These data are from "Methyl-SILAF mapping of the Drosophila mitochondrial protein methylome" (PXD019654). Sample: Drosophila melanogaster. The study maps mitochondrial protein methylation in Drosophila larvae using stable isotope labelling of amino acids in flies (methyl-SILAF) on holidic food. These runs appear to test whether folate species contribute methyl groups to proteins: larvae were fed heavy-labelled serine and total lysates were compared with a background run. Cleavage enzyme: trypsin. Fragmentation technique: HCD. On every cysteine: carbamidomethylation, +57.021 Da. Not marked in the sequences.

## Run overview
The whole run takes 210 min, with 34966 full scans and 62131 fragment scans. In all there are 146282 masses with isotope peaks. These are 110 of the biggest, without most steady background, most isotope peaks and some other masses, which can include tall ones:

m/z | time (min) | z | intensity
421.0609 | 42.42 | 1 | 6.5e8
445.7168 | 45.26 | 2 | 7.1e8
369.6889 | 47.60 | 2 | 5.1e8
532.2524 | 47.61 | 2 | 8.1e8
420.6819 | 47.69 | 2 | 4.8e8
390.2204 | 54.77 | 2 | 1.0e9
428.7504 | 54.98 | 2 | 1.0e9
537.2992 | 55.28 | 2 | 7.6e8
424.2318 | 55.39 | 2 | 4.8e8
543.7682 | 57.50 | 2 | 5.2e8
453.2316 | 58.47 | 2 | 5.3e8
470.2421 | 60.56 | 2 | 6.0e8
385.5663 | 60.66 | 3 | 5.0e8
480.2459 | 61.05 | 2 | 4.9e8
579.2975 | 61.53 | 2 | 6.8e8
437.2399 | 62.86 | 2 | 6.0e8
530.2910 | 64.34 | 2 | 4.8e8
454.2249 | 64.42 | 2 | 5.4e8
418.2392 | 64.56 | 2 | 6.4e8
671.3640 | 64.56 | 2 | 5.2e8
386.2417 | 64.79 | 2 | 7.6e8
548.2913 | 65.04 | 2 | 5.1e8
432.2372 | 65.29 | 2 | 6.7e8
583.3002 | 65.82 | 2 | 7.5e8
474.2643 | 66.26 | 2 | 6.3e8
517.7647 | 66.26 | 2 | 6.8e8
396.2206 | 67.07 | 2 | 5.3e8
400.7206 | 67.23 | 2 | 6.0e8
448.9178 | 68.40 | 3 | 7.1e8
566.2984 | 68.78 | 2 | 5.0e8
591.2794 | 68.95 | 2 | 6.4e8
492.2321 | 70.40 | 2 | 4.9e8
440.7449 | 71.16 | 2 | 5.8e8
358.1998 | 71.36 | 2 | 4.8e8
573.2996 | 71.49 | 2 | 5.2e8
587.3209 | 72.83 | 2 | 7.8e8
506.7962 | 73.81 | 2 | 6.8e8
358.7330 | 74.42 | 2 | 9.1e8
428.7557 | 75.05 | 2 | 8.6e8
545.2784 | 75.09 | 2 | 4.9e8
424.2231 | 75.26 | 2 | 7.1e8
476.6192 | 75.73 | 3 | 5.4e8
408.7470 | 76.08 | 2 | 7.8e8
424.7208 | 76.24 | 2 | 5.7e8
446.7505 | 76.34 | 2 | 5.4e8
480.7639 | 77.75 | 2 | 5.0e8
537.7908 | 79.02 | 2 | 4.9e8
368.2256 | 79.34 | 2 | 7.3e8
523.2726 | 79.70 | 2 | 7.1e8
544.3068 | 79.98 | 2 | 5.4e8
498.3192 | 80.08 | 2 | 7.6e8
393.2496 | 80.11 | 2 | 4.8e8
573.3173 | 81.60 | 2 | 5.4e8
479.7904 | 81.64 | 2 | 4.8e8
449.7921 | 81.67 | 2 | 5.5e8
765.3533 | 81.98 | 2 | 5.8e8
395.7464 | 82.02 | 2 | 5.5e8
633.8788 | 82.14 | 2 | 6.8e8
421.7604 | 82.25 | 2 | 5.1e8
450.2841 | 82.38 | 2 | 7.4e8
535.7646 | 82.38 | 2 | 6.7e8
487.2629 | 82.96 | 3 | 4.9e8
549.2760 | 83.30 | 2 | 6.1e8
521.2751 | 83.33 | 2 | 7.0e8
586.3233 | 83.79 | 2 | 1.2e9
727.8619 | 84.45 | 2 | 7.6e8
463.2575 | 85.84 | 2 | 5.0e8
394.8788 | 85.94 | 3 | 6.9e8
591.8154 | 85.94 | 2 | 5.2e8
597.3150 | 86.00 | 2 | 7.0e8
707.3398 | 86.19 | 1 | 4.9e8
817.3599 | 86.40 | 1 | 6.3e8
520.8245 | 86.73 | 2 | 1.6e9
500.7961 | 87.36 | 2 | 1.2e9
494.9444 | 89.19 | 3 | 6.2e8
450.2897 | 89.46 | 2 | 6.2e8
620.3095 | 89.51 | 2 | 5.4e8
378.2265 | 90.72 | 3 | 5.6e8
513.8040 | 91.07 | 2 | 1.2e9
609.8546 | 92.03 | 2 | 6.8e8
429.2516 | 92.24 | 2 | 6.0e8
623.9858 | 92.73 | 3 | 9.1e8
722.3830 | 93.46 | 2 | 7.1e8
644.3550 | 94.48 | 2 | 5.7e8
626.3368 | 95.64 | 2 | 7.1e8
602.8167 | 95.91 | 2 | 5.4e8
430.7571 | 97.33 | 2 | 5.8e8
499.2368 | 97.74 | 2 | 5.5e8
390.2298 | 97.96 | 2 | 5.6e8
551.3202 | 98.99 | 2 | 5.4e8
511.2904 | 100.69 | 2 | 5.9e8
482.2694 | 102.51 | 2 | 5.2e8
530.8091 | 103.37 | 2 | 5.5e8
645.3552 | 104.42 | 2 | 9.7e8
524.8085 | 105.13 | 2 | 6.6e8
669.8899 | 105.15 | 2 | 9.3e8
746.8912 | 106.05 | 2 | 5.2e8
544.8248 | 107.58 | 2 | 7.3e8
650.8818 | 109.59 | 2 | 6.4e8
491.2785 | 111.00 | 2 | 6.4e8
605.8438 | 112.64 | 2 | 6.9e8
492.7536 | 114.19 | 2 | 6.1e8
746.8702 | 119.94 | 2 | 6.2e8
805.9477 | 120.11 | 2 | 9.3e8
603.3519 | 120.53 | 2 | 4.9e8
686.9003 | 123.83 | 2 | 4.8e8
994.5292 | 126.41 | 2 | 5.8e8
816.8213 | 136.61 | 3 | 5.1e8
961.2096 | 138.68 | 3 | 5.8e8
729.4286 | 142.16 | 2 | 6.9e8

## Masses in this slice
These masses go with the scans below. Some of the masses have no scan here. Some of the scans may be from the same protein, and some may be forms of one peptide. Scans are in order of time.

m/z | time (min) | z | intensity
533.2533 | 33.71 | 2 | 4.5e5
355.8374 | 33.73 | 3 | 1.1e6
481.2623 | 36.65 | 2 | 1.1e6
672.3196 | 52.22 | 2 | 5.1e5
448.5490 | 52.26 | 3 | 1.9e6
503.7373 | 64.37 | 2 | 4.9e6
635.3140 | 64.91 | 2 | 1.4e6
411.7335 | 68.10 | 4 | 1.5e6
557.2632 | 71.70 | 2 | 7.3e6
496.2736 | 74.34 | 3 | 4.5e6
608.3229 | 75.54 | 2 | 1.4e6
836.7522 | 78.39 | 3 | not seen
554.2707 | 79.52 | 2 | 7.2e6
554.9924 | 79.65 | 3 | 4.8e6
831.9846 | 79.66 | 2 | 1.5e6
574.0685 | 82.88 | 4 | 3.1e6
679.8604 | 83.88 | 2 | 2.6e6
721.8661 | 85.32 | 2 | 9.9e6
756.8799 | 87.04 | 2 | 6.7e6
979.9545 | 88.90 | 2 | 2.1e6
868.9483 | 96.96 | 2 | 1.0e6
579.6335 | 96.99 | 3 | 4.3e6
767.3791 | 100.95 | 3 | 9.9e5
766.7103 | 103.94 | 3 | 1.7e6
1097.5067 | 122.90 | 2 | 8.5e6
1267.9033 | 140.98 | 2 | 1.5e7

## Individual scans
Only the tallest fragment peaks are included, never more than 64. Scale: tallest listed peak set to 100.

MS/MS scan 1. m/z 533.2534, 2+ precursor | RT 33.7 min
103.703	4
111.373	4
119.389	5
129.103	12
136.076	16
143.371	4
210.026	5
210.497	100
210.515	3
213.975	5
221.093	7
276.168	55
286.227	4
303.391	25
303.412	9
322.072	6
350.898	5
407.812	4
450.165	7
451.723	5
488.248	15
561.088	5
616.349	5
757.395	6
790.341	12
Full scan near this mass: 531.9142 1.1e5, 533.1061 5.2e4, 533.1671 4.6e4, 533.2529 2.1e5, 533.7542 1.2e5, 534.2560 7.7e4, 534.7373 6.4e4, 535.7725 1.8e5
Fragment ions:
136.076	imm Y
221.093	b2
276.168	y2
450.165	b4
451.723	y8^2+
488.248	y4
616.349	y5
790.341	b7
Call: YGNDKPDTR (prob. 99%)

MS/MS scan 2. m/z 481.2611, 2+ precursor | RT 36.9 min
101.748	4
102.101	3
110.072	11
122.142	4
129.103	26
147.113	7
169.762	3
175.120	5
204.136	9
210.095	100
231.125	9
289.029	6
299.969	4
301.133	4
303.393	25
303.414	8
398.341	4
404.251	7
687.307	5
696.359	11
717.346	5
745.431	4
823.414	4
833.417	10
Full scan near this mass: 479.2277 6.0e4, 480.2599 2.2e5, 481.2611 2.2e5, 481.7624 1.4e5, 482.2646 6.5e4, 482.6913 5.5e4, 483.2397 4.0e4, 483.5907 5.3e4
Fragment ions:
110.072	imm H
129.103	y1-H2O
147.113	y1
204.136	y2
404.251	y4
696.359	y6
833.417	y7
Call: KHYESLGK (prob. 99%)

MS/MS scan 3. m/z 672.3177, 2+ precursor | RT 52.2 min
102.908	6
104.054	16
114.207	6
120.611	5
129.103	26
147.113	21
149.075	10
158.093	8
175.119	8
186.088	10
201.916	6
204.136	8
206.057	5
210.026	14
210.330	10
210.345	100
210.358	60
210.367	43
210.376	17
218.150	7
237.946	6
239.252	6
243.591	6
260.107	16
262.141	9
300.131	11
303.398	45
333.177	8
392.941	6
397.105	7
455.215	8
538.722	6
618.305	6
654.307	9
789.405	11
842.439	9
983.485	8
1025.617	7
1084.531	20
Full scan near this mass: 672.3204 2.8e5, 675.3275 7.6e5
Fragment ions:
104.054	imm M
129.103	y1-H2O
147.113	y1
260.107	b2
262.141	y2
333.177	y3
455.215	y8-NH3^2+
654.307	b6
789.405	y7
983.485	y9
1084.531	y10
Call: MQTGHVEVEADK (prob. 99%)

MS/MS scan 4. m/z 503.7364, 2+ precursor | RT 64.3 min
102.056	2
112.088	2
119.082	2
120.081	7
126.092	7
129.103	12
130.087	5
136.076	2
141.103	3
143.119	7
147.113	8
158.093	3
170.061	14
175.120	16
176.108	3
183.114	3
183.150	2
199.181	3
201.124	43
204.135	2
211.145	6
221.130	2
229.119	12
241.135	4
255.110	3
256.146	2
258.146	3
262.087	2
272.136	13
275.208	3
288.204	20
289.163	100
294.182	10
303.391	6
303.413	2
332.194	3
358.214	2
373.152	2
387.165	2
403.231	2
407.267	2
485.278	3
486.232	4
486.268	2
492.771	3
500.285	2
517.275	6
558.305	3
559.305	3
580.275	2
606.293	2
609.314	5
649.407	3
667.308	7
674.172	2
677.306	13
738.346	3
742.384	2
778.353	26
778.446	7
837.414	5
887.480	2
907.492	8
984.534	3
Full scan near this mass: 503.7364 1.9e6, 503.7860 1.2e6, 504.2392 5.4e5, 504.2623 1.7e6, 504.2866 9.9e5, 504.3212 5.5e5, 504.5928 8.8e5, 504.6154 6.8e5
Fragment ions:
112.088	imm R-NH3
158.093	y1-NH3
175.120	y1
201.124	a2
229.119	b2
288.204	y2
403.231	y3
517.275	y4
677.306	y5
778.353	y6
Call: DLTCNDLR (prob. 99%)

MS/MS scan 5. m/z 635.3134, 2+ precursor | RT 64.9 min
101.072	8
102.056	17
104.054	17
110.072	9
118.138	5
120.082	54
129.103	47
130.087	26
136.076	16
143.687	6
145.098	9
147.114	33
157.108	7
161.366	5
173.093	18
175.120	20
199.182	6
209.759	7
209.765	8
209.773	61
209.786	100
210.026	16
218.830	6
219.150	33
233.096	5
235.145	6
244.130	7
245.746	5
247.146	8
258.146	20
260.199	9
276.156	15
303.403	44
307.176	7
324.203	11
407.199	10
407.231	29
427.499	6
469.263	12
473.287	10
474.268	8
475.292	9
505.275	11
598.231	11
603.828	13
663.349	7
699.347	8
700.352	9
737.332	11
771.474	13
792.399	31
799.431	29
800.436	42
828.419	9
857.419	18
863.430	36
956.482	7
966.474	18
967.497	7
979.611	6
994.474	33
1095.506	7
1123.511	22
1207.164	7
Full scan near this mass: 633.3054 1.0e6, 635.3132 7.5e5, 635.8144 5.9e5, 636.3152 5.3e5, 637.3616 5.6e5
Fragment ions:
102.056	imm E
104.054	imm M
129.103	y1-H2O
130.087	y1-NH3
136.076	imm Y
147.114	y1
258.146	y2-H2O
276.156	y2
407.199	y3
663.349	b5
792.399	b6
863.430	b7
966.474	a8
994.474	b8
1095.506	y9-H2O
1123.511	b9
Call: RITYEEAMEK (prob. 99%)

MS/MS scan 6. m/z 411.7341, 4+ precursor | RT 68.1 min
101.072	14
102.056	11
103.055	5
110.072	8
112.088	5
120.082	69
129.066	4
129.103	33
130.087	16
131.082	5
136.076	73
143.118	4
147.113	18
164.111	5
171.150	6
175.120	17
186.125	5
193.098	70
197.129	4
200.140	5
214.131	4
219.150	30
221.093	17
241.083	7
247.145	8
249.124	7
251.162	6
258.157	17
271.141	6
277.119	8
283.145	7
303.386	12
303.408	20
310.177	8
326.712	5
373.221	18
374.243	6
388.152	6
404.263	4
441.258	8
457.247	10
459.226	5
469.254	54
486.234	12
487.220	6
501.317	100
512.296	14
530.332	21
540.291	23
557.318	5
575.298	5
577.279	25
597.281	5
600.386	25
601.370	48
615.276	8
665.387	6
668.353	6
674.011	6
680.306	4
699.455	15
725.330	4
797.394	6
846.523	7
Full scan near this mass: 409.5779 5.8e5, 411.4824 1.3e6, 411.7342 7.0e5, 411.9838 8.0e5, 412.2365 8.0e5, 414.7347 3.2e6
Fragment ions:
101.072	imm Q
102.056	imm E
112.088	imm R-NH3
120.082	imm F
129.103	y1-H2O
130.087	y1-NH3
147.113	y1
251.162	y4^2+
258.157	b2
404.263	y3
441.258	a5
469.254	b5
501.317	y4
512.296	a6
540.291	b6
600.386	y5
668.353	b7
699.455	y6
797.394	b8
846.523	y7
Call: RTPGGAQEFVVPTRK picked at isotope +1 (prob. 99%)

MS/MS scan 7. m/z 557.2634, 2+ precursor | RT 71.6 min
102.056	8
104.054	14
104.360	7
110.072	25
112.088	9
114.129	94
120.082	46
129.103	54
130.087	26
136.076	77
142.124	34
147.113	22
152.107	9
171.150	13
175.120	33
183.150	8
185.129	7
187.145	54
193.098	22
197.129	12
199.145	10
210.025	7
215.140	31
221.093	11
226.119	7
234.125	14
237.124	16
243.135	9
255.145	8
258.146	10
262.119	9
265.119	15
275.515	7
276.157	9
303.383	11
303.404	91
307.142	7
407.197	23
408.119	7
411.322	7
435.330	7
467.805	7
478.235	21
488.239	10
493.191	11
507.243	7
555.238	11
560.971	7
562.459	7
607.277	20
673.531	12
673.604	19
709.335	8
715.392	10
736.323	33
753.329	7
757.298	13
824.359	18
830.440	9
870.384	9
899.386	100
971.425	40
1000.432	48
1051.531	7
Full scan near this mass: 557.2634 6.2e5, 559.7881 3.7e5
Relative to scan 5, the neutral mass is about 156.10 Da lighter. Recurring here: scan 5's y1, y2 and y3. Shifted by that mass: that scan's b5 to 507.243 (b4 here).
Fragment ions:
102.056	imm E
104.054	imm M
129.103	y1-H2O
130.087	y1-NH3
136.076	imm Y
147.113	y1
187.145	a2
197.129	b2-H2O
215.140	b2
258.146	y2-H2O
276.157	y2
407.197	y3
478.235	y4
493.191	internal-YEEA
507.243	b4
607.277	y5
736.323	y6
899.386	y7
1000.432	y8
Call: ITYEEAMEK (prob. 99%)

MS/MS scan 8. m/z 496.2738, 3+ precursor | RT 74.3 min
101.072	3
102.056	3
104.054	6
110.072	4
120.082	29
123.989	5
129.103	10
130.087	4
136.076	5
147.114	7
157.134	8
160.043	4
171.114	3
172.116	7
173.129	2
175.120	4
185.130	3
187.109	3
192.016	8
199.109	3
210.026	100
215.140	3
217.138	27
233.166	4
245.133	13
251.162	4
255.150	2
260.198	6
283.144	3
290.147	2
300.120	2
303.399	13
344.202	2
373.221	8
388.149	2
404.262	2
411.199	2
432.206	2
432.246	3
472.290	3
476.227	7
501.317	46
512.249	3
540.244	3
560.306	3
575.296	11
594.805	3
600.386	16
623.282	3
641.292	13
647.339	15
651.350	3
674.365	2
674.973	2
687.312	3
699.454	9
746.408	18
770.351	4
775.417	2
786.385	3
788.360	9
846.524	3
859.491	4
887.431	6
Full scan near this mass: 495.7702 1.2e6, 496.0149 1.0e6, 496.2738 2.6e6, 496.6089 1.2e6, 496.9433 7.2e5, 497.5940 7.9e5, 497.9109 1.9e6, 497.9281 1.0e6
Fragment ions:
101.072	imm Q
102.056	imm E
120.082	imm F
129.103	y1-H2O
130.087	y1-NH3
147.114	y1
171.114	a2
199.109	b2
251.162	y4^2+
283.144	internal-PGGA
404.262	y3
411.199	internal-PGGAQ
501.317	y4
512.249	b6
540.244	internal-PGGAQE
600.386	y5
623.282	b7-H2O
641.292	b7
699.454	y6
770.351	b8-H2O
788.360	b8
846.524	y7
887.431	b9
Call: TPGGAQEFVVPTRK (prob. 99%)
Further peaks fit a co-eluting peptide: ESTVVWDR (2+, m/z 496.25): y1 175.120, y2 290.147, y3 476.227, y4 575.296, y5 674.365, y6 775.417

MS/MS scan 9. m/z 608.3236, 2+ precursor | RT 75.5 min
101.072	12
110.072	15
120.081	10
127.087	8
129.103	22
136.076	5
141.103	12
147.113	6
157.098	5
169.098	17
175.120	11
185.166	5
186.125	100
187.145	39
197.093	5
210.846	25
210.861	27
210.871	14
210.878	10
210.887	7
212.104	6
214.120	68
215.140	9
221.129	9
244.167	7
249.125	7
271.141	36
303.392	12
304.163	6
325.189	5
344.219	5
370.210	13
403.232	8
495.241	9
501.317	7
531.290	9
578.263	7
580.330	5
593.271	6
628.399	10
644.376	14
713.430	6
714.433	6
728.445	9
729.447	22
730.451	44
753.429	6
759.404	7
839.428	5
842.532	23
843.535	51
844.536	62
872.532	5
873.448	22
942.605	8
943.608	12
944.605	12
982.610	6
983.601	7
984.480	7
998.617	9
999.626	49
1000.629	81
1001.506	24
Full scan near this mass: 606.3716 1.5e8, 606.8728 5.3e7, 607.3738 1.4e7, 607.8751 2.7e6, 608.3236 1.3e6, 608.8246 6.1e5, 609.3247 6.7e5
Fragment ions:
101.072	imm Q
175.120	y1
187.145	a2
215.140	b2
304.163	y2
325.189	b3-H2O
403.232	y3
531.290	y4
644.376	y5
759.404	y6
873.448	y7
984.480	y8-NH3
1001.506	y8
Call: TLQNDLQVER (prob. 90%)

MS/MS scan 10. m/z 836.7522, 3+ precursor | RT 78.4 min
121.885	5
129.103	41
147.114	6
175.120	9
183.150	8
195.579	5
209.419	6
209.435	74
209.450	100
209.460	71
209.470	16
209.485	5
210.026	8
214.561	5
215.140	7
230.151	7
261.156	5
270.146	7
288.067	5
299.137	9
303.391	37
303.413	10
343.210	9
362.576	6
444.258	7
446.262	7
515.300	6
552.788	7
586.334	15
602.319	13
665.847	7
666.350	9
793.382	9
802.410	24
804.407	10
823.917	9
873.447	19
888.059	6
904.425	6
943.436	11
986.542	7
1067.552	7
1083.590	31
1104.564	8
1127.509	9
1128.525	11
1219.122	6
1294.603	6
Fragment ions:
175.120	y1
270.146	b3-H2O
299.137	internal-PSN
343.210	y3
444.258	y4
515.300	y5
586.334	y6
602.319	b6
802.410	y8
873.447	y9
943.436	b9
986.542	y10
1083.590	y11
1127.509	b11
1294.603	b13-NH3
Call: STVKADPDEPSPSNPLASEAATPAR (prob. 99%)

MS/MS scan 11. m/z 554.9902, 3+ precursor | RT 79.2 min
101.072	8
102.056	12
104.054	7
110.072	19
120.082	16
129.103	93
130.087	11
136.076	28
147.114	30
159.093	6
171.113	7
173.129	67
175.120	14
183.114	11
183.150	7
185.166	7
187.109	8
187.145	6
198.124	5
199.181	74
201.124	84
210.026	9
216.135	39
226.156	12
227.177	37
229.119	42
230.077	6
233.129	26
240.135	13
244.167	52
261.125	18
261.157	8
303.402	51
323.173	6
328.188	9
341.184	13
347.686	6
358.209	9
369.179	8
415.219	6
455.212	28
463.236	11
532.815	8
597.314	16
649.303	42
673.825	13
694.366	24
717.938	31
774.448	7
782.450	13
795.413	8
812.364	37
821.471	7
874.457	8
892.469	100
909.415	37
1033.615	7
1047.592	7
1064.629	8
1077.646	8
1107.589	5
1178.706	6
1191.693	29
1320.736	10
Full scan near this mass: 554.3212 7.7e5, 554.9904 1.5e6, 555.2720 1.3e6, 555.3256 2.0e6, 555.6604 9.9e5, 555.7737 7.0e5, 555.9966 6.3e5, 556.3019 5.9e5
Fragment ions:
102.056	imm E
129.103	y1-H2O
130.087	y1-NH3
147.114	y1
201.124	a2
226.156	y2-H2O
229.119	b2
240.135	internal-PAA
244.167	y2
341.184	y3-NH3
358.209	y3
369.179	b4-H2O
532.815	y10^2+
782.450	y15^2+
1047.592	y10-NH3
1064.629	y10
Call: VEGTVIPRPAATINPK (prob. 90%)

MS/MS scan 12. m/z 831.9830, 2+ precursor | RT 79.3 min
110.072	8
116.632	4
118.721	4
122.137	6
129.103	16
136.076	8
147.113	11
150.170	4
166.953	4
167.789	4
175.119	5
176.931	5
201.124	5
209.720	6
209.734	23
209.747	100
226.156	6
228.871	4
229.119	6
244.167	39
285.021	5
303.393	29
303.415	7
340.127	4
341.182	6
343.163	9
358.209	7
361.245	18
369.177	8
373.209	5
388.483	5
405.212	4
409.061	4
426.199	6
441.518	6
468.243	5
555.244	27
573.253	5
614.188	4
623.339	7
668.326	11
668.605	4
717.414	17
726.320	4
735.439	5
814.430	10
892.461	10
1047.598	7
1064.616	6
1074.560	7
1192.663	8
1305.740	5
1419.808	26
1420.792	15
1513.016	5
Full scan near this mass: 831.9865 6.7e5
The same neutral mass as scan 11, at another charge and at about the same time. The peaks in common include that scan's b2, y1, y2, y3 and y10.
Fragment ions:
129.103	y1-H2O
147.113	y1
201.124	a2
226.156	y2-H2O
229.119	b2
244.167	y2
341.182	y3-NH3
358.209	y3
369.177	b4-H2O
468.243	b5-H2O
1047.598	y10-NH3
1064.616	y10
1192.663	b12
1305.740	b13
1419.808	b14
Call: VEGTVIPRPAATINPK (prob. 90%)

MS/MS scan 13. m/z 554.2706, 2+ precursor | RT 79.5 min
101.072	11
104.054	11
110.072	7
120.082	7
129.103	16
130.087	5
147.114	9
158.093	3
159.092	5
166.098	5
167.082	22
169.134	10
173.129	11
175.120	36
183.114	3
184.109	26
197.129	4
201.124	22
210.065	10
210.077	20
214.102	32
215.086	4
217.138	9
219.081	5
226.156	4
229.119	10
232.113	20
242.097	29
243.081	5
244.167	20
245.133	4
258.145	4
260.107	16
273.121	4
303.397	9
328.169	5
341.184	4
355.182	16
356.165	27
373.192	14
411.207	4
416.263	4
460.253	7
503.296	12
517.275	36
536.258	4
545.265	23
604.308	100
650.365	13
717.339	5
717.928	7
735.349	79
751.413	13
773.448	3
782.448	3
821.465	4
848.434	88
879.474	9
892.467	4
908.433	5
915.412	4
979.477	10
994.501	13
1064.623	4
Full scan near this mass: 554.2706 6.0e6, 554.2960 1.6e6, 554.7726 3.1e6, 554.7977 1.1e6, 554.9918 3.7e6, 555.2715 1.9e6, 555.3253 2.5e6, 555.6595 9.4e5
Fragment ions:
101.072	a1
104.054	imm M
158.093	y1-NH3
175.120	y1
201.124	internal-ID-CO
217.138	internal-ML-CO
219.081	internal-MS
229.119	internal-ID
232.113	a2
242.097	b2-H2O
243.081	b2-NH3
245.133	internal-ML
260.107	b2
273.121	y2-NH3
355.182	b3-H2O
356.165	b3-NH3
373.192	b3
460.253	y4
517.275	y5
545.265	precursor-H2O^2+
604.308	y6
717.339	y7-H2O
735.349	y7
848.434	y8
915.412	b9-H2O
979.477	y9
Call: QMLMSGGIDR (prob. 99%)

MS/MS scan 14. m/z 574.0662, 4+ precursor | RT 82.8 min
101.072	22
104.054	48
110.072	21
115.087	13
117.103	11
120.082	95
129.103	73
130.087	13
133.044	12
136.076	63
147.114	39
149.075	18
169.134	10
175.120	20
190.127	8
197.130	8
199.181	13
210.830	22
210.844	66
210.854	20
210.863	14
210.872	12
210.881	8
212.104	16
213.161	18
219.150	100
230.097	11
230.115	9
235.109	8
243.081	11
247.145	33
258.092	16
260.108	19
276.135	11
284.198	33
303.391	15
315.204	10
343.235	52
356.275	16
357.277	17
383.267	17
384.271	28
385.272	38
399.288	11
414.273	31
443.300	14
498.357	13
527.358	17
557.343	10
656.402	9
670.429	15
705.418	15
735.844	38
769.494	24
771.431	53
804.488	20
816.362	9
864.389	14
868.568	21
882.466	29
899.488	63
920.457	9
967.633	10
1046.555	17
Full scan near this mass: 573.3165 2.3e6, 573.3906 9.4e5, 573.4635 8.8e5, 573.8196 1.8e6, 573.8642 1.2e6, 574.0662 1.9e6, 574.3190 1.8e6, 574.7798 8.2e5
Fragment ions:
101.072	imm Q
104.054	imm M
110.072	imm H
129.103	y1-H2O
130.087	y1-NH3
147.114	y1
243.081	b2-NH3
260.108	b2
443.300	y4
557.343	y5
670.429	y6
769.494	y7
868.568	y8
967.633	y9
Call: MQTGHVEVEADKVVVLNPAKK picked at isotope +1 (prob. 90%)

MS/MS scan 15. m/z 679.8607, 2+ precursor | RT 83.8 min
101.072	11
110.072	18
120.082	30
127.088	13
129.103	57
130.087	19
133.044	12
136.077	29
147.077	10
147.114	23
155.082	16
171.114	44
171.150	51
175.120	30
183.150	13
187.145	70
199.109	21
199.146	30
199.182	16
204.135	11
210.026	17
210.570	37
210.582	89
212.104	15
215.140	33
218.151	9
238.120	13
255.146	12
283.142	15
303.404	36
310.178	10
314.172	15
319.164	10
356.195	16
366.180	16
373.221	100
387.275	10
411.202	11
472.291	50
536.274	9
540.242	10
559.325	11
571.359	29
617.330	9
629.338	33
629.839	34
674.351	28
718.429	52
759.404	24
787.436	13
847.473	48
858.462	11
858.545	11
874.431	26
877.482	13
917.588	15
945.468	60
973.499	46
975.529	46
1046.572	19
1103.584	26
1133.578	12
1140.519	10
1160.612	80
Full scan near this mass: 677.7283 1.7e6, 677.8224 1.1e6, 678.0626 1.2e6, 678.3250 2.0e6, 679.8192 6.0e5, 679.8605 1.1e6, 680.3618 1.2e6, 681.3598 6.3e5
Relative to scan 8, the neutral mass is about 128.09 Da lighter. Shared peaks include that scan's b2. Shifted by that mass: that scan's y4 to 373.221 (y3 here), y5 to 472.291 (y4 here), y6 to 571.359 (y5 here), y7 to 718.429 (y6 here).
Fragment ions:
101.072	imm Q
120.082	imm F
171.114	a2
175.120	y1
199.109	b2
212.104	internal-PGG
238.120	b3-H2O
283.142	internal-PGGA
356.195	y3-NH3
366.180	b5-H2O
373.221	y3
411.202	internal-PGGAQ
472.291	y4
540.242	internal-PGGAQE
571.359	y5
629.338	y12^2+
629.839	y12^2+ isotope
718.429	y6
847.473	y7
975.529	y8
1046.572	y9
1103.584	y10
1160.612	y11
Call: TPGGAQEFVVPTR (prob. 99%)

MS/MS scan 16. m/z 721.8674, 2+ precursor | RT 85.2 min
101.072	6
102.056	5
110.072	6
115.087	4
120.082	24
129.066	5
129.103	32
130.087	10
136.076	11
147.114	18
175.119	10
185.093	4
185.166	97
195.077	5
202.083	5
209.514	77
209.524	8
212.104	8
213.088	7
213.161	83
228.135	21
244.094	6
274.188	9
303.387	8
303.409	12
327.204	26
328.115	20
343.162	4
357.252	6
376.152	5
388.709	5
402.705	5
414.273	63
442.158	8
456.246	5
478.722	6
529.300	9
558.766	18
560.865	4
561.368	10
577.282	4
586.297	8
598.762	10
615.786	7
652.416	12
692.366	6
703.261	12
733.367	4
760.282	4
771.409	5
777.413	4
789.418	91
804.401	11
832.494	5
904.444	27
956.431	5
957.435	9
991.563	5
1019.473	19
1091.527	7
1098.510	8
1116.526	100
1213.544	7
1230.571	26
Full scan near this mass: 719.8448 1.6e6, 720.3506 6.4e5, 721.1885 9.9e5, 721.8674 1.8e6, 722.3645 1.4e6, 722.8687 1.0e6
Fragment ions:
129.103	y1-H2O
130.087	y1-NH3
136.076	imm Y
147.114	y1
185.093	internal-PD-CO
185.166	a2
212.104	internal-NP
213.088	internal-PD
213.161	b2
228.135	internal-LN
327.204	b3
328.115	internal-PDD
357.252	y3
376.152	internal-DPY
414.273	y4
442.158	internal-NPDD
529.300	y5
558.766	y10^2+
615.786	y11^2+
692.366	y6
703.261	internal-PDDPYD
771.409	y7-H2O
789.418	y7
904.444	y8
1019.473	y9
1098.510	y10-H2O
1116.526	y10
1213.544	y11-NH3
1230.571	y11
Call: VLNPDDPYDGPIK (prob. 99%)

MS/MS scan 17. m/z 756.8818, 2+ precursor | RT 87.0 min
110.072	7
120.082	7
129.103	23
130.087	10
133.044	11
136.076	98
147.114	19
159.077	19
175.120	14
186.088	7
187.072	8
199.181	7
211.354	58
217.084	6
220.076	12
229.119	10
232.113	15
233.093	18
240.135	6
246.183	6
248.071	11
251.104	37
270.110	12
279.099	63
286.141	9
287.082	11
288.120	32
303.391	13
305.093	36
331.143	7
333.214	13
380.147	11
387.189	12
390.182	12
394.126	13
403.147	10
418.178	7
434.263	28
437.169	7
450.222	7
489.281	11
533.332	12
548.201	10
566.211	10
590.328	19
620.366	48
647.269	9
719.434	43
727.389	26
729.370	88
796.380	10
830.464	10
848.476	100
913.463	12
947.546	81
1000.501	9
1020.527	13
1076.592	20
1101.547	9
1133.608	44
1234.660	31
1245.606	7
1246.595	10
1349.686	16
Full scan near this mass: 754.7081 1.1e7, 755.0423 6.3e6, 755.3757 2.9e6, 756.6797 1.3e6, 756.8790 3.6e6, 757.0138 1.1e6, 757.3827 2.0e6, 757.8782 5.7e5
Fragment ions:
129.103	y1-H2O
130.087	y1-NH3
136.076	imm Y
147.114	y1
159.077	internal-TG
187.072	internal-GE
217.084	internal-DT
229.119	internal-EV
246.183	y2
251.104	a2
270.110	internal-TGE-H2O
279.099	b2
286.141	internal-GEV
288.120	internal-TGE
333.214	y3
380.147	b3
387.189	internal-TGEV
403.147	internal-DTGE
434.263	y4
437.169	b4
533.332	y5
548.201	b5-H2O
566.211	b5
620.366	y6
647.269	b6-H2O
719.434	y7
830.464	y8-H2O
848.476	y8
947.546	y9
1076.592	y10
1133.608	y11
1234.660	y12
1349.686	y13
Call: YDTGEVEVSVTSVK (prob. 99%)

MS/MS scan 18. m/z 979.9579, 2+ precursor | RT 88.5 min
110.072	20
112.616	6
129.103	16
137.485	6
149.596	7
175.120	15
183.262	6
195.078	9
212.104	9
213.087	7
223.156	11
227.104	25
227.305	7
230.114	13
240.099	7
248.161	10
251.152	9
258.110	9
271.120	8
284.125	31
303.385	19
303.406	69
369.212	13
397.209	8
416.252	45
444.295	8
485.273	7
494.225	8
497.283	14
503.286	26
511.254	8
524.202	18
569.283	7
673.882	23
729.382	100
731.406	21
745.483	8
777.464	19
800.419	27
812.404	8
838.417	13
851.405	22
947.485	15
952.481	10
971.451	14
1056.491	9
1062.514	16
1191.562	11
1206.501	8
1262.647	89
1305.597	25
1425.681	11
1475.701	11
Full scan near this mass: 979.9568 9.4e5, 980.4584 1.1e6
Fragment ions:
129.103	y1-H2O
230.114	a2
240.099	b2-H2O
248.161	y2
258.110	b2
284.125	internal-PEG
397.209	internal-PEGL
416.252	y4
485.273	y5-H2O
503.286	y5
511.254	internal-PEGLN
524.202	b5-NH3
729.382	y7
800.419	y8
851.405	y16^2+
947.485	y9
971.451	precursor-NH3^2+
1062.514	y10
1191.562	y11
1305.597	y12
1475.701	y14
Call: QEPEGLNEDFAPESPATK (prob. 99%)

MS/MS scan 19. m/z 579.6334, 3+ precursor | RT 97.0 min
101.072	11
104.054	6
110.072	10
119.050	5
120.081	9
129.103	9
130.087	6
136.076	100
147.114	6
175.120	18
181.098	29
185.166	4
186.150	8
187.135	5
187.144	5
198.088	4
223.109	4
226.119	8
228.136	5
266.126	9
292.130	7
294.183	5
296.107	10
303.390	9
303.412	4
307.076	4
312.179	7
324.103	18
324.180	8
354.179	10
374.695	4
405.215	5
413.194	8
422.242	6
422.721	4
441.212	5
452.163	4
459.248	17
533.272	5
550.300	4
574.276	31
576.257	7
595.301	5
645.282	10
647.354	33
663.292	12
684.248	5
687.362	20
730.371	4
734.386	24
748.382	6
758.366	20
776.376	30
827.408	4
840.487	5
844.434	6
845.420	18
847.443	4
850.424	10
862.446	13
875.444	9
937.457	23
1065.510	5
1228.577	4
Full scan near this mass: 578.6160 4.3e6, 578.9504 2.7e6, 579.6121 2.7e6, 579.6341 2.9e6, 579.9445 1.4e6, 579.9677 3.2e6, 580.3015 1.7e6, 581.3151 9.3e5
Fragment ions:
101.072	a2
110.072	imm H
120.081	imm F
129.103	y1-H2O
130.087	y1-NH3
136.076	imm Y
147.114	y1
226.119	internal-PQ
228.136	internal-VQ
266.126	b3
294.183	y2
324.180	y5^2+
354.179	internal-PQQ
405.215	y3-NH3
413.194	b4
422.242	y3
422.721	y7-H2O^2+
441.212	internal-QSPQ
533.272	y4-NH3
550.300	y4
576.257	b5
645.282	b6-H2O
647.354	y5
663.292	b6
734.386	y6
748.382	a7
758.366	b7-H2O
776.376	b7
844.434	y7-H2O
845.420	y7-NH3
862.446	y7
875.444	b8
Call: AGHFYSLVQSPQQFK (prob. 99%)

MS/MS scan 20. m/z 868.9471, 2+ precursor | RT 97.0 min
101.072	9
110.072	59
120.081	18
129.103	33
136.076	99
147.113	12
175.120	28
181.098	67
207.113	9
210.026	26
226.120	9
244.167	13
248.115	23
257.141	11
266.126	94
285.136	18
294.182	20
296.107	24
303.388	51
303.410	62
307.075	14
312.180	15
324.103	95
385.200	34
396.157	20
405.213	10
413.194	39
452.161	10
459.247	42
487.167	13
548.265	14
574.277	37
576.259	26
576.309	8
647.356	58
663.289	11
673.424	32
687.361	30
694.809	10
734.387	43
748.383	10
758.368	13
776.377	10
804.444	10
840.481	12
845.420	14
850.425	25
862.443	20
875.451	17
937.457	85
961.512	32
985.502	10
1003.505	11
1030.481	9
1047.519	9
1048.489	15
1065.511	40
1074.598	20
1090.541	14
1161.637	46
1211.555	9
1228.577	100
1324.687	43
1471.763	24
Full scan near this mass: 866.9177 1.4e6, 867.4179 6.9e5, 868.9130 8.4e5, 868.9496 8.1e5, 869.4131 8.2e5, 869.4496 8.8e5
Same neutral mass as scan 19, at another charge and at about the same time. The peaks in common include that scan's b6, b7, b8, y1, y2, y5, y6 and y7.
Fragment ions:
101.072	a2
110.072	imm H
120.081	imm F
129.103	y1-H2O
136.076	imm Y
147.113	y1
226.120	internal-PQ
248.115	b3-H2O
257.141	internal-HF-CO
266.126	b3
285.136	internal-HF
294.182	y2
385.200	a4
405.213	y3-NH3
413.194	b4
548.265	a5
576.259	b5
647.356	y5
663.289	b6
734.387	y6
748.383	a7
758.368	b7-H2O
776.377	b7
845.420	y7-NH3
862.443	y7
875.451	b8
961.512	y8
985.502	b9-H2O
1003.505	b9
1074.598	y9
1090.541	b10
1161.637	y10
1324.687	y11
1471.763	y12
Call: AGHFYSLVQSPQQFK (prob. 99%)

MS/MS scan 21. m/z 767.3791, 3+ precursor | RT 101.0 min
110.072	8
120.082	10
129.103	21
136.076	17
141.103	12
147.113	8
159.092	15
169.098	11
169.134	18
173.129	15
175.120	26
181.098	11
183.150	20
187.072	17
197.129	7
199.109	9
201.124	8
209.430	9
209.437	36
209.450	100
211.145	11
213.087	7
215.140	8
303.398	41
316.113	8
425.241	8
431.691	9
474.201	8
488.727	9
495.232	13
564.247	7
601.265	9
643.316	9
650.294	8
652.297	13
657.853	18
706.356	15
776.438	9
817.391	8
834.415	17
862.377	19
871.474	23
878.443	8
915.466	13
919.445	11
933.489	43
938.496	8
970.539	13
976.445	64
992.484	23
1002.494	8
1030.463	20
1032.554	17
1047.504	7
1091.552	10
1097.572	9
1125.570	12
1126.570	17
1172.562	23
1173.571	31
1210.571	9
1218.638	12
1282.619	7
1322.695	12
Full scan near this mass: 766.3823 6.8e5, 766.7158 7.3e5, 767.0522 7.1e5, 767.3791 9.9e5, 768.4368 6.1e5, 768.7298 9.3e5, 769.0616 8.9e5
Fragment ions:
173.129	a2
175.120	y1
201.124	b2
431.691	y7-NH3^2+
488.727	y8^2+
564.247	y4
643.316	b6
862.377	y7-NH3
976.445	y8
992.484	y18^2+
1126.570	b11
1172.562	y10
1173.571	y10 isotope
1322.695	b13
Call: SLNGRDPLSN(deam)APVPISDEEMR picked at isotope +2 (prob. 65%)

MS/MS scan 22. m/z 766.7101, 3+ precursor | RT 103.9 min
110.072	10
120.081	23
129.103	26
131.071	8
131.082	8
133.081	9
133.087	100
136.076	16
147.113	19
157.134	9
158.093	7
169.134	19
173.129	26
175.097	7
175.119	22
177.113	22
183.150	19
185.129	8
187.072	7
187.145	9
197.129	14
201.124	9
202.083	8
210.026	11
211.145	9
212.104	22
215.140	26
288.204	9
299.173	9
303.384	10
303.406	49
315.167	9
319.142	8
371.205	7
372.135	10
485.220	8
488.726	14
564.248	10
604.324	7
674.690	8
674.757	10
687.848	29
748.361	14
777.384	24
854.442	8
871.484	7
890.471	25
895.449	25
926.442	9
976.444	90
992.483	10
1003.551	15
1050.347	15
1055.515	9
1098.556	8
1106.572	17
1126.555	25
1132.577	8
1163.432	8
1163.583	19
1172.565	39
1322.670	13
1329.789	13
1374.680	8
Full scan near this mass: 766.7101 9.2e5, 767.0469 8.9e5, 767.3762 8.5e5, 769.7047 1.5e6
Fragment ions:
158.093	y1-NH3
173.129	a2
175.119	y1
201.124	b2
315.167	internal-LSN
488.726	y8^2+
564.248	y4
854.442	b8
976.444	y8
1055.515	b10
1098.556	a11
1126.555	b11
1172.565	y10
1322.670	b13
Call: SLN(deam)GRDPLSNAPVPISDEEMR (prob. 25%); else SLNGRDPLSN(deam)APVPISDEEMR (prob. 10%)

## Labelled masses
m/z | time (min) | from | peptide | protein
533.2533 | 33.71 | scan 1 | YGNDKPDTR | AspRS-m
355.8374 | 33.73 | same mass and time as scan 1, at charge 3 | YGNDKPDTR | AspRS-m
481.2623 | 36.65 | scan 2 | KHYESLGK | AspRS-m
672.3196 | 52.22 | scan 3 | MQTGHVEVEADK | AspRS-m
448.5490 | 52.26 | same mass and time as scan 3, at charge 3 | MQTGHVEVEADK | AspRS-m
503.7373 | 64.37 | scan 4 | DLTCNDLR | AspRS-m
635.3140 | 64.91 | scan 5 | RITYEEAMEK | AspRS-m
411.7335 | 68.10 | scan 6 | RTPGGAQEFVVPTRK picked at isotope +1 | AspRS-m
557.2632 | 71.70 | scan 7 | ITYEEAMEK | AspRS-m
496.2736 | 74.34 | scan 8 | TPGGAQEFVVPTRK | AspRS-m
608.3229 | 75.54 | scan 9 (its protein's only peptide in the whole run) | TLQNDLQVER | Pcp (rests on one peptide)
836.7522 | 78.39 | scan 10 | STVKADPDEPSPSNPLASEAATPAR | AspRS-m
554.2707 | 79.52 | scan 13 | QMLMSGGIDR | AspRS-m
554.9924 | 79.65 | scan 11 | VEGTVIPRPAATINPK | AspRS-m
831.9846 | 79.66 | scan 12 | VEGTVIPRPAATINPK | AspRS-m
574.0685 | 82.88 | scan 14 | MQTGHVEVEADKVVVLNPAKK picked at isotope +1 | AspRS-m
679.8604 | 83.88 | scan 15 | TPGGAQEFVVPTR | AspRS-m
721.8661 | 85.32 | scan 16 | VLNPDDPYDGPIK | AspRS-m
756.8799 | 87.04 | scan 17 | YDTGEVEVSVTSVK | AspRS-m
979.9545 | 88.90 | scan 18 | QEPEGLNEDFAPESPATK | AspRS-m
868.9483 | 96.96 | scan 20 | AGHFYSLVQSPQQFK | AspRS-m
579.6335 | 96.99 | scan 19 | AGHFYSLVQSPQQFK | AspRS-m
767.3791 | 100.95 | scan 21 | SLNGRDPLSN(deam)APVPISDEEMR picked at isotope +2 (uncertain) | AspRS-m, if the peptide is right
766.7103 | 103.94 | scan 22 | SLN(deam)GRDPLSNAPVPISDEEMR (only a guess) | AspRS-m, if the peptide is right
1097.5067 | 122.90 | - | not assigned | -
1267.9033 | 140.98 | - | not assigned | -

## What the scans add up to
- Scans 1, 2, 3, 4, 5, 6, 7, 8, 10, 11, 12, 13, 14, 15, 16, 17, 18, 19 and 20: 17 peptides of Aspartyl-tRNA synthetase, mitochondrial, isoform D (AspRS-m, M9PDL2). These scans cover residues 292-299, 371-397, 529-565, 630-669, 730-748, 793-800 and 1088-1130 of its 1139 residues. Scans 21 and 22 may belong here too.